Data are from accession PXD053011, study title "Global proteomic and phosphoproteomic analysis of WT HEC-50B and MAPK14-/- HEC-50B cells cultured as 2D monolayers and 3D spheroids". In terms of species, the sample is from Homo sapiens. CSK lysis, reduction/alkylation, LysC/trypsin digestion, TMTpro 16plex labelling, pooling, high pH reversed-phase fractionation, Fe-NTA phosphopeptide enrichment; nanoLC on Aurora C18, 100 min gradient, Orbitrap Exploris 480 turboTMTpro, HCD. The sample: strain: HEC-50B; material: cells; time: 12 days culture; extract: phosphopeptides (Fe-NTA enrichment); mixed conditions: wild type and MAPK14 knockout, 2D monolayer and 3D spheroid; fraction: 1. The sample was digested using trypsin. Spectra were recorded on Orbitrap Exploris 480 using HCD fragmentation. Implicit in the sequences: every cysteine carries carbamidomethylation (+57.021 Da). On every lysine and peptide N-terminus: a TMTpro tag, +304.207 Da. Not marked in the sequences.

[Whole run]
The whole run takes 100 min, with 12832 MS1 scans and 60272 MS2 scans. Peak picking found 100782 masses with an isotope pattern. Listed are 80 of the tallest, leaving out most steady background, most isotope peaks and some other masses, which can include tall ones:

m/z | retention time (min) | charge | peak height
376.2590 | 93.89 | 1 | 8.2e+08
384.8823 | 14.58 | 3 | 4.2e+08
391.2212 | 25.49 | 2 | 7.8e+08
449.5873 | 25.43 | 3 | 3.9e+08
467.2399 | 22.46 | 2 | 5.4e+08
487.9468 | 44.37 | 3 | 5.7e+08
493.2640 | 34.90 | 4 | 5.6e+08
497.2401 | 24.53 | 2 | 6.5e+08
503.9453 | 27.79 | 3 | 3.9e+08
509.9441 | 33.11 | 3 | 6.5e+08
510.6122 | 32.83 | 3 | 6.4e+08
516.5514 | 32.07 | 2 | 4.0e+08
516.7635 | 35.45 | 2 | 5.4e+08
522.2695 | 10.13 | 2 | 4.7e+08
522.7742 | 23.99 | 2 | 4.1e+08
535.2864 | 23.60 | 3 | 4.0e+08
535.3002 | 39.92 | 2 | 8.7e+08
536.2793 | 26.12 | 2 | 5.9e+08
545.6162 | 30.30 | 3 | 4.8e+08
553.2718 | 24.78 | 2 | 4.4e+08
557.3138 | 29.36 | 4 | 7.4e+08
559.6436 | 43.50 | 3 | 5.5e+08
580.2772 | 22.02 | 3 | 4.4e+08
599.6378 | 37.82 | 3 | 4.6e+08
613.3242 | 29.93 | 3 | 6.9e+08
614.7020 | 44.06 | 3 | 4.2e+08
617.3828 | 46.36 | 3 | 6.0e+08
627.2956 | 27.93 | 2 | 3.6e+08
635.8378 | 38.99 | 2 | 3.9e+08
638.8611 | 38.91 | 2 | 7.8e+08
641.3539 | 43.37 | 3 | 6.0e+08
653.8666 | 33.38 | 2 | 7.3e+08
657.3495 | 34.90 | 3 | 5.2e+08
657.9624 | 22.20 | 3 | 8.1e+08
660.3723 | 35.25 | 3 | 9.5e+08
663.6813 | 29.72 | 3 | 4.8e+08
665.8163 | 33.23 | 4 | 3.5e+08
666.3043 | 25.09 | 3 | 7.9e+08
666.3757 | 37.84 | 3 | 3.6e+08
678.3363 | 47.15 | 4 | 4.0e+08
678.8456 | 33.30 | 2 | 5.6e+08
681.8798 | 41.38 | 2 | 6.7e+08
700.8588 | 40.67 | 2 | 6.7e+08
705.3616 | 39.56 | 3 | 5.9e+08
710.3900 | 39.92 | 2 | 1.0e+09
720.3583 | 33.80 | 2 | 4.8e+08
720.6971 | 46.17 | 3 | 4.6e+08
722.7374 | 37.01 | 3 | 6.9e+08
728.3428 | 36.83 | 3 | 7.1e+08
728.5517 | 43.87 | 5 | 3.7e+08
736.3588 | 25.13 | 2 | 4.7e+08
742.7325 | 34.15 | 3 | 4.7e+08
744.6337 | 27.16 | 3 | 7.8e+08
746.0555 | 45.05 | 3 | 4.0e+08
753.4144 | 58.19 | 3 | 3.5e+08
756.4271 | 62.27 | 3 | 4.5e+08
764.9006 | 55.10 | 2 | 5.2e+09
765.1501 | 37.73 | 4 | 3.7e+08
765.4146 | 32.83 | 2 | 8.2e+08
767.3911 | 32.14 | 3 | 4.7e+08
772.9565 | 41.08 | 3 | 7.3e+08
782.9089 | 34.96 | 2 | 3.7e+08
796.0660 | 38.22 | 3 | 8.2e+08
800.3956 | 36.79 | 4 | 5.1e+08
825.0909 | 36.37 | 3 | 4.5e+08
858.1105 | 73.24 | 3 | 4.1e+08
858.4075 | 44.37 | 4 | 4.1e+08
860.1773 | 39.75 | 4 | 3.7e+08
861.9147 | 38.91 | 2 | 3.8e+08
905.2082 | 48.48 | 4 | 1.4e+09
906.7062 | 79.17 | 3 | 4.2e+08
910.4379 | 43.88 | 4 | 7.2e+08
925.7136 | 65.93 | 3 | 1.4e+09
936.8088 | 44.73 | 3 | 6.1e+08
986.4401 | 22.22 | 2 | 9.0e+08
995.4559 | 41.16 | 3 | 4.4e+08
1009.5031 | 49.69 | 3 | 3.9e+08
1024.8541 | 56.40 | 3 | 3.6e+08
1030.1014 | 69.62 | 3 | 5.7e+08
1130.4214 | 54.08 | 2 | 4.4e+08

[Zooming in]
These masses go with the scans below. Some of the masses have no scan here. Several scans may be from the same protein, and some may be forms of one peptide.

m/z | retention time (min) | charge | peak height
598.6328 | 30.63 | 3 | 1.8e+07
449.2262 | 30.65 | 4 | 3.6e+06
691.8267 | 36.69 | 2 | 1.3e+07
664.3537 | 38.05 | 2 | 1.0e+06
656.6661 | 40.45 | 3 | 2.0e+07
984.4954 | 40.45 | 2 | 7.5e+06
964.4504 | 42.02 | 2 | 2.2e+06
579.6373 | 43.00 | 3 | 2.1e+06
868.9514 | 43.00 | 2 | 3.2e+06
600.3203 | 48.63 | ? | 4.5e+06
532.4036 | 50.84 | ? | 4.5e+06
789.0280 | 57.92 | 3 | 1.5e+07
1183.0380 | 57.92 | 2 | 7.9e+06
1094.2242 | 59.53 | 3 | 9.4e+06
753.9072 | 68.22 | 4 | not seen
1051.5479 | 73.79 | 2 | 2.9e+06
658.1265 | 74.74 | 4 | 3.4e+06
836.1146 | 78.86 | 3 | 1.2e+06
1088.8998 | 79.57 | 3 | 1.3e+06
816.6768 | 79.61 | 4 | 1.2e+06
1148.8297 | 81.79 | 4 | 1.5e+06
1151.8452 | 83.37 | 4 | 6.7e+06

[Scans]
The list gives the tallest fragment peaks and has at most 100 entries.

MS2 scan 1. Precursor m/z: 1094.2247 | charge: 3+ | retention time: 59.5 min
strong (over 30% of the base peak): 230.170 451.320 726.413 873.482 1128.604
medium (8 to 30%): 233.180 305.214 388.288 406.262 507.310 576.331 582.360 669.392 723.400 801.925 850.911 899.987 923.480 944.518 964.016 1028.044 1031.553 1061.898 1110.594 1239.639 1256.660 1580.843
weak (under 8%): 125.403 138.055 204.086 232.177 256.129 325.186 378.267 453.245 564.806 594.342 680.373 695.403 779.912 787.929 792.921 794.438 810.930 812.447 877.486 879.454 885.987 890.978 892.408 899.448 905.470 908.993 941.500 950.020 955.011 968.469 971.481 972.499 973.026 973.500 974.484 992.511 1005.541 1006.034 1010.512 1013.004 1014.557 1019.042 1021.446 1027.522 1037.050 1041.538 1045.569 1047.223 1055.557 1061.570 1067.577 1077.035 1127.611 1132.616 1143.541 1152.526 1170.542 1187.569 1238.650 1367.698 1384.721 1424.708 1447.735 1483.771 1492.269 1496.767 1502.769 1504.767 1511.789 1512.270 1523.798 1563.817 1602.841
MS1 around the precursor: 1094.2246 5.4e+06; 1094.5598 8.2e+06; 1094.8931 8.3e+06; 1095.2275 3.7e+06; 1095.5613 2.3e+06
Best candidate: TTS(ph)FAESCKPVQQPSAFGSMK
Estimated confidence: tentative, 55%
Close rivals: TTSFAES(ph)CKPVQQPSAFGSMK [tentative, 40%]
Same sequence; the site is what is uncertain.
Source protein: Glycogen synthase kinase-3 beta (GSK3B, P49841)
Ions assigned (top candidate): 451.320 = y1+, 582.360 = y2+, 669.392 = y3+, 726.413 = y4+, 873.482 = y5+, 944.518 = y6+, 1031.553 = y7+, 1128.604 = y8+, 564.806 = y8++, 1256.660 = y9+, 1384.721 = y10+, 1580.843 = y12+, 406.262 = b1+, 507.310 = b2+, 892.408 = b5+, 850.911 = b9++, 899.448 = b10++, 1013.004 = b12++, 1077.035 = b13++, 1110.594 = y8-H2O+, 1238.650 = y9-H2O+, 1239.639 = y9-NH3+, 1367.698 = y10-NH3+, 1563.817 = y12-NH3+, 576.331 = b3-H3PO4+, 723.400 = b4-H3PO4+, 794.438 = b5-H3PO4+, 923.480 = b6-H3PO4+, 1010.512 = b7-H3PO4+, 1170.542 = b8-H3PO4+, 1602.841 = b9-H3PO4+, 801.925 = b9-H3PO4++, 899.987 = b11-H3PO4++, 964.016 = b12-H3PO4++, 1028.044 = b13-H3PO4++, 378.267 = a1+, 1061.570 = parent-H3PO4+++, 256.129 = internal-PSA, 325.186 = internal-PVQ, 453.245 = internal-PVQQ, 680.373 = internal-SCK, 305.214 = cleaved tag, 1061.898 = parent-H3PO4+++ isotope

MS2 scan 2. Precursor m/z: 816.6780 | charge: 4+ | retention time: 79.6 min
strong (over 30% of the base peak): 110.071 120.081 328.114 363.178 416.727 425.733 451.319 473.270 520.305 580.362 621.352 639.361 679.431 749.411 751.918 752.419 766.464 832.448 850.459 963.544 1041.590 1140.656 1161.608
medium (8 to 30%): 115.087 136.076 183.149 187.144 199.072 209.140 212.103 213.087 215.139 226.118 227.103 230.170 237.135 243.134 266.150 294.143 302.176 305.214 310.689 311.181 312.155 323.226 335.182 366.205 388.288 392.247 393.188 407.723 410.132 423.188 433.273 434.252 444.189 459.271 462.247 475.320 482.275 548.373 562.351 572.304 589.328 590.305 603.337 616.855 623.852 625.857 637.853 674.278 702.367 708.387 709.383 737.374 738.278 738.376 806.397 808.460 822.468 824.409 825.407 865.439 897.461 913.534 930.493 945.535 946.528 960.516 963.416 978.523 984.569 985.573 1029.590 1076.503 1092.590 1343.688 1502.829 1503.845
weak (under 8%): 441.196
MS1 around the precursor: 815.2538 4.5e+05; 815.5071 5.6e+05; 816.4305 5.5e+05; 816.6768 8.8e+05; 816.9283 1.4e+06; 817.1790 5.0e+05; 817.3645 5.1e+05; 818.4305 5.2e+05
Best candidate: SQTQTLES(ph)LEFIPQHVGAFSVEK
Estimated confidence: confident, 99%
Source protein: Alsin (ALS2, Q96Q42)
Ions assigned: 451.319 = y1+, 580.362 = y2+, 679.431 = y3+, 766.464 = y4+, 913.534 = y5+, 984.569 = y6+, 1041.590 = y7+, 1140.656 = y8+, 639.361 = y9++, 1502.829 = y11+, 751.918 = y11++, 808.460 = y12++, 392.247 = b1+, 520.305 = b2+, 621.352 = b3+, 749.411 = b4+, 850.459 = b5+, 963.544 = b6+, 1092.590 = b7+, 562.351 = y2-H2O+, 603.337 = b3-H2O+, 832.448 = b5-H2O+, 945.535 = b6-H2O+, 1161.608 = b8-H3PO4+, 822.468 = a5+, 187.144 = internal-TL-CO, 209.140 = internal-HV-CO, 215.139 = internal-TL, 226.118 = internal-PQ, 237.135 = internal-HV, 243.134 = internal-LE, 363.178 = internal-PQH, 410.132 = internal-LES(ph), 462.247 = internal-PQHV, 590.305 = internal-PQHVGA, 110.071 = imm(H), 120.081 = imm(F), 305.214 = cleaved tag, 752.419 = y11++ isotope, 985.573 = y6+ isotope, 1503.845 = y11+ isotope

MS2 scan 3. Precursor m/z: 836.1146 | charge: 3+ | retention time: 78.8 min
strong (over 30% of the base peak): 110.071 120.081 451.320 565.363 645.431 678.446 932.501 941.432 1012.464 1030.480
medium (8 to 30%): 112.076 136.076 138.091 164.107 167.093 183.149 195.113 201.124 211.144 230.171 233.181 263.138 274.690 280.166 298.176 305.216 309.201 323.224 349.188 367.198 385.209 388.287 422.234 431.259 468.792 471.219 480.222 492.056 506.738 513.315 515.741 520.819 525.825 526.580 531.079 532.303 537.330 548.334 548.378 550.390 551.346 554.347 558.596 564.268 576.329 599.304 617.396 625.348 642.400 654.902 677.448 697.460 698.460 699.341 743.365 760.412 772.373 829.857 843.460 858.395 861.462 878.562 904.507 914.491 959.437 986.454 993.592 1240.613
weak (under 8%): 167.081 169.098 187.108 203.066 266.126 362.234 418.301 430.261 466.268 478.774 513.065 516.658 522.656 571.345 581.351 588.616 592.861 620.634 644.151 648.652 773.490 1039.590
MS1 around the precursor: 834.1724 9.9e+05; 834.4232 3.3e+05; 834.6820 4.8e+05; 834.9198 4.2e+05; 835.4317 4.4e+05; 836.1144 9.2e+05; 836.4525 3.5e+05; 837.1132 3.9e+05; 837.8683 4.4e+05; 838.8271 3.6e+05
Best candidate: GS(ph)TIDTAPLSSVDSLINK
Estimated confidence: fairly confident, 85%
Close rivals: GST(ph)IDTAPLSSVDSLINK [doubtful, 15%]
Same sequence; the site is what is uncertain.
Source protein: Cingulin (CGN, Q9P2M7)
Ions assigned (top candidate): 451.320 = y1+, 565.363 = y2+, 678.446 = y3+, 878.562 = y5+, 993.592 = y6+, 362.234 = b1+, 743.365 = b4+, 858.395 = b5+, 959.437 = b6+, 1030.480 = b7+, 1240.613 = b9+, 548.334 = y2-NH3+, 625.348 = y9-NH3++, 431.259 = b2-H3PO4+, 532.303 = b3-H3PO4+, 760.412 = b5-H3PO4+, 861.462 = b6-H3PO4+, 941.432 = b6-H2O+, 932.501 = b7-H3PO4+, 1012.464 = b7-H2O+, 280.166 = internal-PLS-H2O, 298.176 = internal-PLS, 385.209 = internal-PLSS, 599.304 = internal-PLSSVD, 305.216 = cleaved tag

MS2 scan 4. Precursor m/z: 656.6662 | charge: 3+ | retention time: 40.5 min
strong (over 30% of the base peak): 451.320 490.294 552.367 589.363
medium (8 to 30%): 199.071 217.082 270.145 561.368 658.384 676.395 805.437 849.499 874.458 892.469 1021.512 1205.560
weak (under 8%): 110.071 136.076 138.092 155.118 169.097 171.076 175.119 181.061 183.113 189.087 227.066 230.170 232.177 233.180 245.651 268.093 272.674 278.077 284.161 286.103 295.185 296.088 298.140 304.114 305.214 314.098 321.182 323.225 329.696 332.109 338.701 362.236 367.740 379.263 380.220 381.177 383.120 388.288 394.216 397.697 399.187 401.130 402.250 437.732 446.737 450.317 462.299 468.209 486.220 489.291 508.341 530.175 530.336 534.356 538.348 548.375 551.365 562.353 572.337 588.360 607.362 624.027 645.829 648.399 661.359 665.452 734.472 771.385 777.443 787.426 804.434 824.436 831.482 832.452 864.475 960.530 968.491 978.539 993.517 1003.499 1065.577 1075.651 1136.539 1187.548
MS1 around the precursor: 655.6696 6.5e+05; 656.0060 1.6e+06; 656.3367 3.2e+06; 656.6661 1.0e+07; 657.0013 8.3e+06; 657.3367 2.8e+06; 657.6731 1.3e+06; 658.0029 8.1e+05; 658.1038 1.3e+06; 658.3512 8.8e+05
Best candidate: GQVSESEDS(ph)ITK
Estimated confidence: confident, 99%
Source protein: Chromosome-associated kinesin KIF4A (KIF4A, O95239)
Ions assigned: 451.320 = y1+, 552.367 = y2+, 665.452 = y3+, 832.452 = y4+, 362.236 = b1+, 490.294 = b2+, 589.363 = b3+, 676.395 = b4+, 805.437 = b5+, 892.469 = b6+, 1021.512 = b7+, 1136.539 = b8+, 534.356 = y2-H2O+, 734.472 = y4-H3PO4+, 367.740 = y4-H3PO4++, 849.499 = y5-H3PO4+, 978.539 = y6-H3PO4+, 1065.577 = y7-H3PO4+, 572.337 = b3-NH3+, 658.384 = b4-H2O+, 787.426 = b5-H2O+, 874.458 = b6-H2O+, 1003.499 = b7-H2O+, 1205.560 = b9-H3PO4+, 462.299 = a2+, 561.368 = a3+, 648.399 = a4+, 777.443 = a5+, 864.475 = a6+, 993.517 = a7+, 189.087 = internal-SE-CO, 199.071 = internal-SE-H2O, 217.082 = internal-SE, 286.103 = internal-SES-H2O, 304.114 = internal-SES, 314.098 = internal-SED-H2O, 332.109 = internal-SED, 305.214 = cleaved tag

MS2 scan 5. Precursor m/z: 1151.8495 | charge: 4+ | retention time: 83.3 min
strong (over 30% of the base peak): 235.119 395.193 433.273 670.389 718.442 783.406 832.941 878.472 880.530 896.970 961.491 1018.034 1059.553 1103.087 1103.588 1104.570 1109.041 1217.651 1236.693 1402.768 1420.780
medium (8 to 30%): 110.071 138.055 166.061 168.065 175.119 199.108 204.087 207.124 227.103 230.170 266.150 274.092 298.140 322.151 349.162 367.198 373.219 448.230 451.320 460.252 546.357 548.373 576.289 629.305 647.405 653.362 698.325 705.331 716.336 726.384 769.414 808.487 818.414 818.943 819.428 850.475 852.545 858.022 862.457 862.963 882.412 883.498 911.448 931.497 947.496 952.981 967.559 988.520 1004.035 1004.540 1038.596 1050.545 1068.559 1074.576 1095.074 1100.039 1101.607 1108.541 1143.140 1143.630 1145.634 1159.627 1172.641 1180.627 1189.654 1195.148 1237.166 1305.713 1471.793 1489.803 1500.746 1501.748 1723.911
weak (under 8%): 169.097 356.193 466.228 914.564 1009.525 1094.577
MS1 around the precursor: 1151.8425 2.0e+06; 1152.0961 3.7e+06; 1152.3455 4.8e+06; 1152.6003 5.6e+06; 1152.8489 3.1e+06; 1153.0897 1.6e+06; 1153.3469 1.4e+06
Best candidate: QLTACPELPHNVQEILGLAPPAEPHSPS(ph)PTASPLPLSPTR
Estimated confidence: tentative, 50%
Close rivals: QLTACPELPHNVQEILGLAPPAEPHS(ph)PSPTASPLPLSPTR [tentative, 45%]
Same sequence; the site is what is uncertain.
Source protein: TBC1 domain family member 17 (TBC1D17, Q9HA65)
Ions assigned (top candidate): 175.119 = y1+, 373.219 = y3+, 460.252 = y4+, 670.389 = y6+, 880.530 = y8+, 967.559 = y9+, 1038.596 = y10+, 1236.693 = y12+, 1500.746 = y14+, 911.448 = y17++, 1108.541 = y21++, 433.273 = b1+, 546.357 = b2+, 647.405 = b3+, 718.442 = b4+, 878.472 = b5+, 1104.570 = b7+, 1217.651 = b8+, 726.384 = b10++, 783.406 = b11++, 832.941 = b12++, 896.970 = b13++, 961.491 = b14++, 1018.034 = b15++, 1074.576 = b16++, 1103.087 = b17++, 1159.627 = b18++, 1195.148 = b19++, 356.193 = y3-NH3+, 653.362 = y6-NH3+, 1305.713 = y13-H3PO4+, 1402.768 = y14-H3PO4+, 1489.803 = y15-H3PO4+, 1723.911 = y17-H3PO4+, 862.457 = y17-H3PO4++, 1059.553 = y21-H3PO4++, 1095.074 = y22-H3PO4++, 952.981 = b14-NH3++, 1009.525 = b15-NH3++, 1094.577 = b17-NH3++, 850.475 = a5+, 1189.654 = a8+, 169.097 = internal-AP, 199.108 = internal-PT, 207.124 = internal-PH-CO, 227.103 = internal-PE, 235.119 = internal-PH, 266.150 = internal-APP, 298.140 = internal-PAE, 322.151 = internal-PHS, 349.162 = internal-PHN, 395.193 = internal-PPAE, 448.230 = internal-PHNV, 576.289 = internal-PHNVQ, 629.305 = internal-PPAEPH, 705.331 = internal-PHNVQE, 110.071 = imm(H), 862.963 = y17-H3PO4++ isotope, 1103.588 = b17++ isotope, 1109.041 = y21++ isotope, 1501.748 = y14+ isotope

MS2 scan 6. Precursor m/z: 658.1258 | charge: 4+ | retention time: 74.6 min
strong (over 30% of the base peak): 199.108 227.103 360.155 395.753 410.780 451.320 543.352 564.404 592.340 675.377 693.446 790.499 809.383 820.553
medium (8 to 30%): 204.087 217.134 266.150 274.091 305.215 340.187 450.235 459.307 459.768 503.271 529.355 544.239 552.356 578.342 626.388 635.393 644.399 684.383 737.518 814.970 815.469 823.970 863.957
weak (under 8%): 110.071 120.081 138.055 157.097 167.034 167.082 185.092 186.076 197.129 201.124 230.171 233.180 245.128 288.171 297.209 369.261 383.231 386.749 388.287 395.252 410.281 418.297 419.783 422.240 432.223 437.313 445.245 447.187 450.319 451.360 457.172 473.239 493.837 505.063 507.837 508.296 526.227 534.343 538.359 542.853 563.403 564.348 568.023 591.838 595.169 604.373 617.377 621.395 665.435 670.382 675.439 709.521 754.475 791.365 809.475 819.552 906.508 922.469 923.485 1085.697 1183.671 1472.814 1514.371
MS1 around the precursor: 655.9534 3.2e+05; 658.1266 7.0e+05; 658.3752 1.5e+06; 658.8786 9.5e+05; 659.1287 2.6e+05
Best candidate: KT(ph)PPAPSPFDLPELK
Estimated confidence: confident, 99%
Source protein: Chromosome-associated kinesin KIF4A (KIF4A, O95239)
Ions assigned: 451.320 = y1+, 564.404 = y2+, 693.446 = y3+, 790.499 = y4+, 395.753 = y4++, 737.518 = b1+, 369.261 = b1++, 459.768 = b2++, 508.296 = b3++, 1183.671 = b5+, 592.340 = b5++, 684.383 = b7++, 863.957 = b10++, 675.439 = y3-H2O+, 386.749 = y4-H2O++, 820.553 = b2-H3PO4+, 410.780 = b2-H3PO4++, 459.307 = b3-H3PO4++, 507.837 = b4-H3PO4++, 1085.697 = b5-H3PO4+, 543.352 = b5-H3PO4++, 635.393 = b7-H3PO4++, 814.970 = b10-H3PO4++, 709.521 = a1+, 157.097 = internal-PS-CO, 167.082 = internal-PS-H2O, 185.092 = internal-PS, 199.108 = internal-PE-CO, 217.134 = internal-PF-CO, 227.103 = internal-PE, 245.128 = internal-PF, 266.150 = internal-PPA, 340.187 = internal-LPE, 360.155 = internal-PFD, 447.187 = internal-SPFD, 450.235 = internal-PPAPS, 473.239 = internal-PFDL, 544.239 = internal-PSPFD, 120.081 = imm(F), 305.215 = cleaved tag, 815.469 = b10-H3PO4++ isotope

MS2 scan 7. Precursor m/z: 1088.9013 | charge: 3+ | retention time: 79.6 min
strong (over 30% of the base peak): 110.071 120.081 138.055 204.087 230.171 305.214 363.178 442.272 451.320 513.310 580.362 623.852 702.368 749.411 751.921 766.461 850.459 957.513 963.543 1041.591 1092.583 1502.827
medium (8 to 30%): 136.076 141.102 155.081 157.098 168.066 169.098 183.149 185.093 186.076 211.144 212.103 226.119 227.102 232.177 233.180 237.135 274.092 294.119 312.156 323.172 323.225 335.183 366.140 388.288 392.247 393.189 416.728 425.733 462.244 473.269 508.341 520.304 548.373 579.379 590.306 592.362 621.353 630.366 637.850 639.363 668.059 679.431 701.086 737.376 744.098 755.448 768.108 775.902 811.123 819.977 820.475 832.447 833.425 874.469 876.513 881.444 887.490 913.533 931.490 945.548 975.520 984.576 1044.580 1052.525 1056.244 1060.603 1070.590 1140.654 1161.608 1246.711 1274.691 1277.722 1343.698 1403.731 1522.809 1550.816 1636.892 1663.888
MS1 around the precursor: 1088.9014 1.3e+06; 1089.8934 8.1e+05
Best candidate: SQTQTLES(ph)LEFIPQHVGAFSVEK selected as M+1
Estimated confidence: confident, 99%
Source protein: Alsin (ALS2, Q96Q42)
Ions assigned: 451.320 = y1+, 580.362 = y2+, 679.431 = y3+, 766.461 = y4+, 913.533 = y5+, 984.576 = y6+, 1041.591 = y7+, 1140.654 = y8+, 1277.722 = y9+, 639.363 = y9++, 1502.827 = y11+, 751.921 = y11++, 392.247 = b1+, 520.304 = b2+, 621.353 = b3+, 749.411 = b4+, 850.459 = b5+, 963.543 = b6+, 1092.583 = b7+, 832.447 = b5-H2O+, 833.425 = b5-NH3+, 1161.608 = b8-H3PO4+, 1274.691 = b9-H3PO4+, 1403.731 = b10-H3PO4+, 1550.816 = b11-H3PO4+, 1663.888 = b12-H3PO4+, 157.098 = internal-VG, 183.149 = internal-IP-CO, 211.144 = internal-IP, 226.119 = internal-PQ, 237.135 = internal-HV, 363.178 = internal-PQH, 462.244 = internal-PQHV, 590.306 = internal-PQHVGA, 110.071 = imm(H), 120.081 = imm(F), 305.214 = cleaved tag

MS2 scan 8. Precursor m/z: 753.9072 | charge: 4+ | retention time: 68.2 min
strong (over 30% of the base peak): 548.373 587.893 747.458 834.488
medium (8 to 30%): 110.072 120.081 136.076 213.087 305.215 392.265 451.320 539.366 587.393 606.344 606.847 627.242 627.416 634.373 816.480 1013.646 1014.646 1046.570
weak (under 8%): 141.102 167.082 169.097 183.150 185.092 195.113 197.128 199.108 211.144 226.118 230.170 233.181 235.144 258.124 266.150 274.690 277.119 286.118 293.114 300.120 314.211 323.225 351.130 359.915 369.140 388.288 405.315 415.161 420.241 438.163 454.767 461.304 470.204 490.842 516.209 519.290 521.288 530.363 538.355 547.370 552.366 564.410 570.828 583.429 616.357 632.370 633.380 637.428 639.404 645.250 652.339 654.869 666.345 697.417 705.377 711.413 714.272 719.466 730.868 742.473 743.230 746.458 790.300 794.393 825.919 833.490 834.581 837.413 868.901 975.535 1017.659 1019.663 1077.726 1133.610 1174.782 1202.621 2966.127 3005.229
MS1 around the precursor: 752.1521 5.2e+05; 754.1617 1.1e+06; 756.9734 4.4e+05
Best candidate: DTLLSPDSS(ph)FEYVPPKPK
Estimated confidence: leaning, 75%
Close rivals: DTLLSPDS(ph)SFEYVPPKPK [doubtful, 15%]; DTLLSPDSSFEY(ph)VPPKPK [doubtful, 5%]
Same sequence; the site is what is uncertain.
Source protein: Chromosome-associated kinesin KIF4A (KIF4A, O95239)
Ions assigned (top candidate): 451.320 = y1+, 548.373 = y2+, 274.690 = y2++, 490.842 = y3++, 1077.726 = y4+, 539.366 = y4++, 359.915 = y4+++, 1174.782 = y5+, 587.893 = y5++, 392.265 = y5+++, 637.428 = y6++, 420.241 = b1+, 521.288 = b2+, 634.373 = b3+, 747.458 = b4+, 834.488 = b5+, 1046.570 = b7+, 1133.610 = b8+, 530.363 = y2-H2O+, 616.357 = b3-H2O+, 816.480 = b5-H2O+, 1202.621 = b9-H3PO4+, 719.466 = a4+, 167.082 = internal-SP-H2O, 185.092 = internal-SP, 195.113 = internal-PP, 197.128 = internal-VP, 213.087 = internal-PD, 277.119 = internal-FE, 293.114 = internal-EY, 300.120 = internal-SPD, 627.416 = internal-PPK, 743.230 = internal-PDSS(ph)FE, 120.081 = imm(F), 136.076 = imm(Y), 305.215 = cleaved tag

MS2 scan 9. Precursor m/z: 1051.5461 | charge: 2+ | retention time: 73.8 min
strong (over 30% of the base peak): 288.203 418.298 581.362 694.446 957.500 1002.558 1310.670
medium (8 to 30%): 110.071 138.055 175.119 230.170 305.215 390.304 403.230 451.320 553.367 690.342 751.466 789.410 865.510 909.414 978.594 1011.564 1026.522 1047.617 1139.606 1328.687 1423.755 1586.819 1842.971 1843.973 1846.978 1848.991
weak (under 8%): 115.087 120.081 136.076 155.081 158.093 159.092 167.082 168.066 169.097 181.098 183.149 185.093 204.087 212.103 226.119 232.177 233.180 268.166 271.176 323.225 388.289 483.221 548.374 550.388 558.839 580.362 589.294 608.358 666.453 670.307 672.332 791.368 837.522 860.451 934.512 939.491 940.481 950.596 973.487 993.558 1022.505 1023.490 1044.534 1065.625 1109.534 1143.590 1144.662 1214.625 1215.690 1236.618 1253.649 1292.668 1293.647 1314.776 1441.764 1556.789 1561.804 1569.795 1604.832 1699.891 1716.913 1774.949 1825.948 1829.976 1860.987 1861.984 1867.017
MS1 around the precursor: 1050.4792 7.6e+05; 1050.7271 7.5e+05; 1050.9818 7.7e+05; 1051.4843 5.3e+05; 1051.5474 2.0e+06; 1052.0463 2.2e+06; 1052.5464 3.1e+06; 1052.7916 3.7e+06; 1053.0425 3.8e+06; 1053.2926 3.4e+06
Best candidate: LYIGNLS(ph)PAVTADDLR
Estimated confidence: confident, 99%
Source protein: Insulin-like growth factor 2 mRNA-binding protein 2 (IGF2BP2, Q9Y6M1)
Ions assigned: 175.119 = y1+, 288.203 = y2+, 403.230 = y3+, 589.294 = y5+, 690.342 = y6+, 789.410 = y7+, 860.451 = y8+, 957.500 = y9+, 418.298 = b1+, 581.362 = b2+, 694.446 = b3+, 751.466 = b4+, 865.510 = b5+, 978.594 = b6+, 158.093 = y1-NH3+, 271.176 = y2-NH3+, 672.332 = y6-H2O+, 939.491 = y9-H2O+, 940.481 = y9-NH3+, 1026.522 = y10-H3PO4+, 1139.606 = y11-H3PO4+, 1253.649 = y12-H3PO4+, 1310.670 = y13-H3PO4+, 1423.755 = y14-H3PO4+, 1586.819 = y15-H3PO4+, 1047.617 = b7-H3PO4+, 1144.662 = b8-H3PO4+, 1314.776 = b10-H3PO4+, 1716.913 = b14-H3PO4+, 390.304 = a1+, 553.367 = a2+, 666.453 = a3+, 950.596 = a6+, 1002.558 = parent-H3PO4++, 169.097 = internal-PA, 268.166 = internal-PAV, 136.076 = imm(Y), 305.215 = cleaved tag

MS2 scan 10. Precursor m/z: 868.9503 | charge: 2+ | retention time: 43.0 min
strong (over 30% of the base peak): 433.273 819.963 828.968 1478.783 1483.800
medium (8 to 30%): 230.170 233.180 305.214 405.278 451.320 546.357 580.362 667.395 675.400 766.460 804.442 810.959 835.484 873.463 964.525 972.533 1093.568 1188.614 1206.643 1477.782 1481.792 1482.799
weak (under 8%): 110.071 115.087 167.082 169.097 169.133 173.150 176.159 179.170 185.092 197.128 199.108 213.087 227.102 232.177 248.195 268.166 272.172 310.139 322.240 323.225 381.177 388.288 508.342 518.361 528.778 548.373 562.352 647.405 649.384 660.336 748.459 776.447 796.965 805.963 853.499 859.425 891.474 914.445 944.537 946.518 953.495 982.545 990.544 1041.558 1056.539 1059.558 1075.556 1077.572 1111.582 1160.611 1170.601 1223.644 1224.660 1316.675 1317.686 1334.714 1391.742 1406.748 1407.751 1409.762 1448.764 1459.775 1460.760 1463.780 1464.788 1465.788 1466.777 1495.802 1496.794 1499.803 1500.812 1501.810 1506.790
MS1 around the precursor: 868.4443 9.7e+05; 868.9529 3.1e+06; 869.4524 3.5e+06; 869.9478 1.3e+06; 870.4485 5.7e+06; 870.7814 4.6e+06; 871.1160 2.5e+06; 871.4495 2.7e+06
Best candidate: QLEES(ph)VSEK
Estimated confidence: fairly confident, 90%
Close rivals: QLEESVS(ph)EK [doubtful, 10%]
Same sequence; the site is what is uncertain.
Source protein: Chromosome-associated kinesin KIF4A (KIF4A, O95239)
Ions assigned (top candidate): 451.320 = y1+, 580.362 = y2+, 667.395 = y3+, 766.460 = y4+, 433.273 = b1+, 546.357 = b2+, 675.400 = b3+, 804.442 = b4+, 562.352 = y2-H2O+, 649.384 = y3-H2O+, 835.484 = y5-H3PO4+, 964.525 = y6-H3PO4+, 1093.568 = y7-H3PO4+, 1206.643 = y8-H3PO4+, 873.463 = b5-H3PO4+, 972.533 = b6-H3PO4+, 1059.558 = b7-H3PO4+, 1188.614 = b8-H3PO4+, 405.278 = a1+, 518.361 = a2+, 647.405 = a3+, 776.447 = a4+, 819.963 = parent-H3PO4++, 305.214 = cleaved tag

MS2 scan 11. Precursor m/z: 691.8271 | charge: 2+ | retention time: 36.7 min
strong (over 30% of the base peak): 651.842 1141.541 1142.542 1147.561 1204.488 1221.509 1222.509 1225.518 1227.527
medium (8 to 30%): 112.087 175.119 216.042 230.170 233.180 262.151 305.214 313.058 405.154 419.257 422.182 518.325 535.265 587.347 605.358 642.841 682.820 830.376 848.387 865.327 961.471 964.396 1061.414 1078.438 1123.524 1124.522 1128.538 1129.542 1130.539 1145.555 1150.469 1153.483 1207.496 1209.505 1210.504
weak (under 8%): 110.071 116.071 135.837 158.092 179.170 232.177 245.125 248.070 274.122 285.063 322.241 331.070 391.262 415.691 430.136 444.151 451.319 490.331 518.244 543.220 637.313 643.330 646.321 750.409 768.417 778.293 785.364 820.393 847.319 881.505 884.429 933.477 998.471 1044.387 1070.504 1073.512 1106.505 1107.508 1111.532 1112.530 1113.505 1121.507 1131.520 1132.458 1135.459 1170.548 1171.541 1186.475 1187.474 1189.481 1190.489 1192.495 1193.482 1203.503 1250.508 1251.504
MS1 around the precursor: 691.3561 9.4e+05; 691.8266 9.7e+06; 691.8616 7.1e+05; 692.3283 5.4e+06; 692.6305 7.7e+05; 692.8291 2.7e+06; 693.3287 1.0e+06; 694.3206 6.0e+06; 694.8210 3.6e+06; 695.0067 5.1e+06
Best candidate: NVSY(ph)ICSR
Estimated confidence: confident, 99%
Source protein: Glycogen synthase kinase-3 beta (GSK3B, P49841) (or a close relative)
Ions assigned: 175.119 = y1+, 262.151 = y2+, 422.182 = y3+, 535.265 = y4+, 778.293 = y5+, 865.327 = y6+, 964.396 = y7+, 419.257 = b1+, 518.325 = b2+, 605.358 = b3+, 848.387 = b4+, 961.471 = b5+, 1121.507 = b6+, 158.092 = y1-NH3+, 245.125 = y2-NH3+, 405.154 = y3-NH3+, 518.244 = y4-NH3+, 847.319 = y6-H2O+, 587.347 = b3-H2O+, 830.376 = b4-H2O+, 391.262 = a1+, 490.331 = a2+, 820.393 = a4+, 933.477 = a5+, 642.841 = parent-H3PO4++, 682.820 = parent-H2O++, 430.136 = internal-VSY(ph), 444.151 = internal-SY(ph)I, 543.220 = internal-VSY(ph)I, 112.087 = imm(R-NH3), 216.042 = imm(Y(ph)), 305.214 = cleaved tag

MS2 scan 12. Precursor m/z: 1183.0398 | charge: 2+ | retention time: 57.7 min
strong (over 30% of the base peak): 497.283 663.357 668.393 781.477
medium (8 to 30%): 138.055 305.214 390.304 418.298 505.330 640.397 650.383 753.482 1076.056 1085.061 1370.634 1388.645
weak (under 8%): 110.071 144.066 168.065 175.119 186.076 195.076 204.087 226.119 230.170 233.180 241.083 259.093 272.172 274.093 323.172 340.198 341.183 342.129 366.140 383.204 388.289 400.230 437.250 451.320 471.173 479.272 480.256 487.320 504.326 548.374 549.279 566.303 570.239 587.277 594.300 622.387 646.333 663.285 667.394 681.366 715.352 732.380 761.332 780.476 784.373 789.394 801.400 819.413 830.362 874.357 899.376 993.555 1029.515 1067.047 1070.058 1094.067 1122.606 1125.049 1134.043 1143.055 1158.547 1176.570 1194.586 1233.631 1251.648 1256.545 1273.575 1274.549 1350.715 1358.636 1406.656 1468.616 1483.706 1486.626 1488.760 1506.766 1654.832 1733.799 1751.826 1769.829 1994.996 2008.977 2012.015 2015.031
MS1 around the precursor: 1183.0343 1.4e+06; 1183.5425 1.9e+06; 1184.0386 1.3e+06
Best candidate: ISYIPDEEVSS(ph)PS(ph)PPQR
Estimated confidence: confident, 98%
Source protein: Insulin-like growth factor 2 mRNA-binding protein 2 (IGF2BP2, Q9Y6M1)
Ions assigned: 175.119 = y1+, 400.230 = y3+, 497.283 = y4+, 761.332 = y6+, 418.298 = b1+, 505.330 = b2+, 668.393 = b3+, 781.477 = b4+, 993.555 = b6+, 1122.606 = b7+, 1251.648 = b8+, 1350.715 = b9+, 383.204 = y3-NH3+, 479.272 = y4-H2O+, 480.256 = y4-NH3+, 566.303 = y5-H3PO4+, 663.357 = y6-H3PO4+, 830.362 = y7-H3PO4+, 1274.549 = y11-H3PO4+, 1486.626 = y13-H3PO4+, 487.320 = b2-H2O+, 650.383 = b3-H2O+, 1233.631 = b8-H2O+, 1506.766 = b11-H3PO4+, 390.304 = a1+, 640.397 = a3+, 753.482 = a4+, 1134.043 = parent-H3PO4++, 226.119 = internal-PQ, 241.083 = internal-EE-H2O, 259.093 = internal-EE, 323.172 = internal-PPQ, 342.129 = internal-PDE, 471.173 = internal-PDEE, 570.239 = internal-PDEEV, 305.214 = cleaved tag

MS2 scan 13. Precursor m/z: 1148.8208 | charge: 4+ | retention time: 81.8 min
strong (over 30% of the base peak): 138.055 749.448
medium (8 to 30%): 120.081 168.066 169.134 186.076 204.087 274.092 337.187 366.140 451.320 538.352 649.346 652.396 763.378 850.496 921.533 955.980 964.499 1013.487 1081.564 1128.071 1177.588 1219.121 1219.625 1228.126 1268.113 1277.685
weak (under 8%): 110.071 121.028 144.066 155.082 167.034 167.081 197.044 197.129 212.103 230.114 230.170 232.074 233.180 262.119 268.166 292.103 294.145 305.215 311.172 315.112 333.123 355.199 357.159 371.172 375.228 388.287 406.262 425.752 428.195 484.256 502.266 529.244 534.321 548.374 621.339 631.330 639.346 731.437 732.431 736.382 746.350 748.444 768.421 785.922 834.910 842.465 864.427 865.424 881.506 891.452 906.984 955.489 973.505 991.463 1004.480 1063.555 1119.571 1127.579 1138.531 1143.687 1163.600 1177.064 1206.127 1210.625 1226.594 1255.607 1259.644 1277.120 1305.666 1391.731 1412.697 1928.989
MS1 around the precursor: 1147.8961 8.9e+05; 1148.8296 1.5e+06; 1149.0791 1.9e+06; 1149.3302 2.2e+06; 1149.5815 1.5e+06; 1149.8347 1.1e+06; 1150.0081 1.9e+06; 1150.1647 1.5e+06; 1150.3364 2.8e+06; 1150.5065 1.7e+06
Best candidate: TQDSEGS(ph)FKLEDPTEVTPGLSFFNPVCATPNSK
Estimated confidence: confident, 99%
Source protein: Chromosome-associated kinesin KIF4A (KIF4A, O95239) (or a close relative)
Ions assigned: 451.320 = y1+, 538.352 = y2+, 652.396 = y3+, 749.448 = y4+, 375.228 = y4++, 850.496 = y5+, 425.752 = y5++, 921.533 = y6+, 1081.564 = y7+, 1277.685 = y9+, 639.346 = y9++, 1391.731 = y10+, 406.262 = b1+, 534.321 = b2+, 649.346 = b3+, 736.382 = b4+, 865.424 = b5+, 834.910 = b9++, 891.452 = b10++, 955.980 = b11++, 1013.487 = b12++, 1177.064 = b15++, 1226.594 = b16++, 1277.120 = b17++, 731.437 = y4-H2O+, 1063.555 = y7-H2O+, 1163.600 = y8-NH3+, 991.463 = b7-H3PO4+, 1138.531 = b8-H3PO4+, 785.922 = b9-H3PO4++, 842.465 = b10-H3PO4++, 906.984 = b11-H3PO4++, 964.499 = b12-H3PO4++, 1004.480 = b12-H2O++, 1128.071 = b15-H3PO4++, 1228.126 = b17-H3PO4++, 1268.113 = b17-H2O++, 155.082 = internal-PG, 169.134 = internal-PV-CO, 197.129 = internal-PV, 212.103 = internal-NP, 232.074 = internal-CA, 262.119 = internal-FN, 268.166 = internal-PGL, 311.172 = internal-NPV, 315.112 = internal-CAT-H2O, 333.123 = internal-CAT, 355.199 = internal-VTPG, 357.159 = internal-PVC, 428.195 = internal-PVCA, 502.266 = internal-PGLSF, 529.244 = internal-PVCAT, 120.081 = imm(F), 305.215 = cleaved tag

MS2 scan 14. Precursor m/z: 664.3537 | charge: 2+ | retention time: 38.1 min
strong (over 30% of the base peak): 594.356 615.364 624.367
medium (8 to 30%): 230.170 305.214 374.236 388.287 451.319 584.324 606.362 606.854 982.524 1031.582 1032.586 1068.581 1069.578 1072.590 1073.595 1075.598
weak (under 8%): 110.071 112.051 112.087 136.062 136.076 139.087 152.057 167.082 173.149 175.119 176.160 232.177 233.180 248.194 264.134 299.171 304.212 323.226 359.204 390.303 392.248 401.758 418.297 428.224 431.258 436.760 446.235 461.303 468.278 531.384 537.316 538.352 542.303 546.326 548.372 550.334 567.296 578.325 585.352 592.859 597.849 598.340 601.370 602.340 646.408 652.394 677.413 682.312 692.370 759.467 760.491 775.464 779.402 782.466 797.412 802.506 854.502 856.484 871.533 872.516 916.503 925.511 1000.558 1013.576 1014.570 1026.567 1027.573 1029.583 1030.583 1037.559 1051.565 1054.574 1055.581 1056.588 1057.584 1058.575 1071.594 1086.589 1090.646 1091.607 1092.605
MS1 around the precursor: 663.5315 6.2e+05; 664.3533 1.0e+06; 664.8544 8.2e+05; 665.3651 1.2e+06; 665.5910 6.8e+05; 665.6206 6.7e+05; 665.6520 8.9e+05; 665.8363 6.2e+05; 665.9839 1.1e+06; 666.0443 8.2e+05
Best candidate: LLDRS(ph)PSR
Estimated confidence: fairly confident, 90%
Close rivals: LLDRSPS(ph)R [doubtful, 5%]
Same sequence; the site is what is uncertain.
Source protein: Cyclin-dependent kinase-like 5 (CDKL5, O76039)
Ions assigned (top candidate): 175.119 = y1+, 359.204 = y3+, 682.312 = y5+, 418.297 = b1+, 531.384 = b2+, 646.408 = b3+, 802.506 = b4+, 401.758 = b4++, 428.224 = y4-H3PO4+, 584.324 = y5-H3PO4+, 871.533 = b5-H3PO4+, 390.303 = a1+, 615.364 = parent-H3PO4++, 112.087 = imm(R-NH3), 305.214 = cleaved tag

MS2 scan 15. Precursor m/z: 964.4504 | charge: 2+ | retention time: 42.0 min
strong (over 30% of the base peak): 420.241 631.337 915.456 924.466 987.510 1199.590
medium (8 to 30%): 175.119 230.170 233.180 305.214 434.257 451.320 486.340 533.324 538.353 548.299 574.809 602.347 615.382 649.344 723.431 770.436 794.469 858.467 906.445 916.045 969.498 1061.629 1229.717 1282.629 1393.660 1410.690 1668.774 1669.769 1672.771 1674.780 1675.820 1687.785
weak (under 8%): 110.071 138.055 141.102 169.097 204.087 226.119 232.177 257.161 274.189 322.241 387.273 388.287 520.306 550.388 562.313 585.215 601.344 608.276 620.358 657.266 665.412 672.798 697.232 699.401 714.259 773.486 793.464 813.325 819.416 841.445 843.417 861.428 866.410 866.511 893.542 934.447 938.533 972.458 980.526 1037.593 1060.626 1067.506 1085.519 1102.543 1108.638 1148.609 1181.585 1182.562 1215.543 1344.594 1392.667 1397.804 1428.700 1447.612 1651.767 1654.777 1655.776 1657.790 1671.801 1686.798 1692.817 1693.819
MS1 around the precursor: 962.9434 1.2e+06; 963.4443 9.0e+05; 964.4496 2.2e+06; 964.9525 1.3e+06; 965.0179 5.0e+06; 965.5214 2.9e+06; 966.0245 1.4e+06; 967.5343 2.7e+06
Best candidate: DQT(ph)PDENEEVIVR
Estimated confidence: confident, 99%
Source protein: Insulin-like growth factor 2 mRNA-binding protein 2 (IGF2BP2, Q9Y6M1)
Ions assigned: 175.119 = y1+, 274.189 = y2+, 387.273 = y3+, 486.340 = y4+, 615.382 = y5+, 858.467 = y7+, 987.510 = y8+, 1102.543 = y9+, 1199.590 = y10+, 420.241 = b1+, 548.299 = b2+, 257.161 = y2-NH3+, 841.445 = y7-NH3+, 969.498 = y8-H2O+, 1085.519 = y9-NH3+, 1181.585 = y10-H2O+, 1182.562 = y10-NH3+, 1282.629 = y11-H3PO4+, 1410.690 = y12-H3PO4+, 631.337 = b3-H3PO4+, 843.417 = b5-H3PO4+, 972.458 = b6-H3PO4+, 1215.543 = b8-H3PO4+, 1344.594 = b9-H3PO4+, 520.306 = a2+, 915.456 = parent-H3PO4++, 585.215 = internal-PDENE, 714.259 = internal-PDENEE, 305.214 = cleaved tag

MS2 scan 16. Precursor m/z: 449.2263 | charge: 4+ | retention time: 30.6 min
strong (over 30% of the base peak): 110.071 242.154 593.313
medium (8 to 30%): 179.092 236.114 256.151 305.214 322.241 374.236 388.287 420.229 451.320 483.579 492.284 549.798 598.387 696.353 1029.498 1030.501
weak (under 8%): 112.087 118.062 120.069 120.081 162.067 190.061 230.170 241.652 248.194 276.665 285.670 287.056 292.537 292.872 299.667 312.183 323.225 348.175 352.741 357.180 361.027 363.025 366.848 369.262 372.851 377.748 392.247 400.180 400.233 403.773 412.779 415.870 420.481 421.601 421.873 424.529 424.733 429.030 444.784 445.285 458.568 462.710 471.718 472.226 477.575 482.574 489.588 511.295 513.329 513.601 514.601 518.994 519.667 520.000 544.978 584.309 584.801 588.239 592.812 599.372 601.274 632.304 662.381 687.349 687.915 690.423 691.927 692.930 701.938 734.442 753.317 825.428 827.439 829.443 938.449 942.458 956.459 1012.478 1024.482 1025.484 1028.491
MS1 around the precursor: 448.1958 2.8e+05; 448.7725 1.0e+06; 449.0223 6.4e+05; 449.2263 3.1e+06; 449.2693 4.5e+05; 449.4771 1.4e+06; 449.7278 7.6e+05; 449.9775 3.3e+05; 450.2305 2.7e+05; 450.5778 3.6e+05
Best candidate: S(ph)HSDNDRFK
Estimated confidence: fairly confident, 90%
Close rivals: SHS(ph)DNDRFK [doubtful, 10%]
Same sequence; the site is what is uncertain.
Source protein: Serine/arginine-rich splicing factor 10 (SRSF10, O75494)
Ions assigned (top candidate): 451.320 = y1+, 598.387 = y2+, 377.748 = y3++, 492.284 = y5++, 549.798 = y6++, 593.313 = y7++, 584.309 = y7-H2O++, 584.801 = y7-NH3++, 511.295 = b2-H3PO4+, 256.151 = b2-H3PO4++, 299.667 = b3-H3PO4++, 357.180 = b4-H3PO4++, 471.718 = b6-H3PO4++, 424.733 = parent-H3PO4++++, 110.071 = imm(H), 112.087 = imm(R-NH3), 120.081 = imm(F), 305.214 = cleaved tag

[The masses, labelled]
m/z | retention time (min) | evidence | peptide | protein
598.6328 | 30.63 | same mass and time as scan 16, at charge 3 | S(ph)HSDNDRFK (site uncertain) | SRSF10
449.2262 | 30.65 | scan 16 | S(ph)HSDNDRFK (site uncertain) | SRSF10
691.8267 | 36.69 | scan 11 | NVSY(ph)ICSR | GSK3B (or a close relative)
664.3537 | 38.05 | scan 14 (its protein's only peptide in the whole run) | LLDRS(ph)PSR (site uncertain) | CDKL5 (rests on one peptide)
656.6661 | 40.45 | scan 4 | GQVSESEDS(ph)ITK | KIF4A
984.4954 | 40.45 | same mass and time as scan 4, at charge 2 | GQVSESEDS(ph)ITK | KIF4A
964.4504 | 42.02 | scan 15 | DQT(ph)PDENEEVIVR | IGF2BP2
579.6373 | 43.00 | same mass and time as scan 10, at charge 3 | QLEES(ph)VSEK (site uncertain) | KIF4A
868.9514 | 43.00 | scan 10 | QLEES(ph)VSEK (site uncertain) | KIF4A
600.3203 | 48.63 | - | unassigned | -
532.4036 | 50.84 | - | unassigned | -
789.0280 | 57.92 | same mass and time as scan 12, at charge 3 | ISYIPDEEVSS(ph)PS(ph)PPQR | IGF2BP2
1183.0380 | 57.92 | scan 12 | ISYIPDEEVSS(ph)PS(ph)PPQR | IGF2BP2
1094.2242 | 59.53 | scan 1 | TTS(ph)FAESCKPVQQPSAFGSMK (site uncertain) | GSK3B
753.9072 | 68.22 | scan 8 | DTLLSPDSS(ph)FEYVPPKPK (site uncertain) | KIF4A
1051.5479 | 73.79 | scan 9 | LYIGNLS(ph)PAVTADDLR | IGF2BP2
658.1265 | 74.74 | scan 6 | KT(ph)PPAPSPFDLPELK | KIF4A
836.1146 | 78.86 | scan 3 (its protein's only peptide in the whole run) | GS(ph)TIDTAPLSSVDSLINK (site uncertain) | CGN (rests on one peptide)
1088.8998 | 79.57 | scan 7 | SQTQTLES(ph)LEFIPQHVGAFSVEK selected as M+1 | ALS2
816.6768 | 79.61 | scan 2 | SQTQTLES(ph)LEFIPQHVGAFSVEK | ALS2
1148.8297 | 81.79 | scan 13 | TQDSEGS(ph)FKLEDPTEVTPGLSFFNPVCATPNSK | KIF4A (or a close relative)
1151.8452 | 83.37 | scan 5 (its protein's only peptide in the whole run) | QLTACPELPHNVQEILGLAPPAEPHSPS(ph)PTASPLPLSPTR (site uncertain) | TBC1D17 (rests on one peptide)

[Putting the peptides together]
- Scans 1 and 11: 2 peptides of Glycogen synthase kinase-3 beta (GSK3B, P49841). These scans cover residues 7-27 and 213-220 of its 420 residues. 1 of the peptides could also come from a close relative.
- Scans 4, 6, 8, 10 and 13: 5 peptides of Chromosome-associated kinesin KIF4A (KIF4A, O95239). These scans cover residues 807-818, 947-955, 1009-1026, 1133-1165 and 1180-1194 of its 1232 residues. 1 of the peptides could also come from a close relative.
- Scans 9, 12 and 15: 3 peptides of Insulin-like growth factor 2 mRNA-binding protein 2 (IGF2BP2, Q9Y6M1). These scans cover residues 5-20, 152-168 and 548-560 of its 599 residues.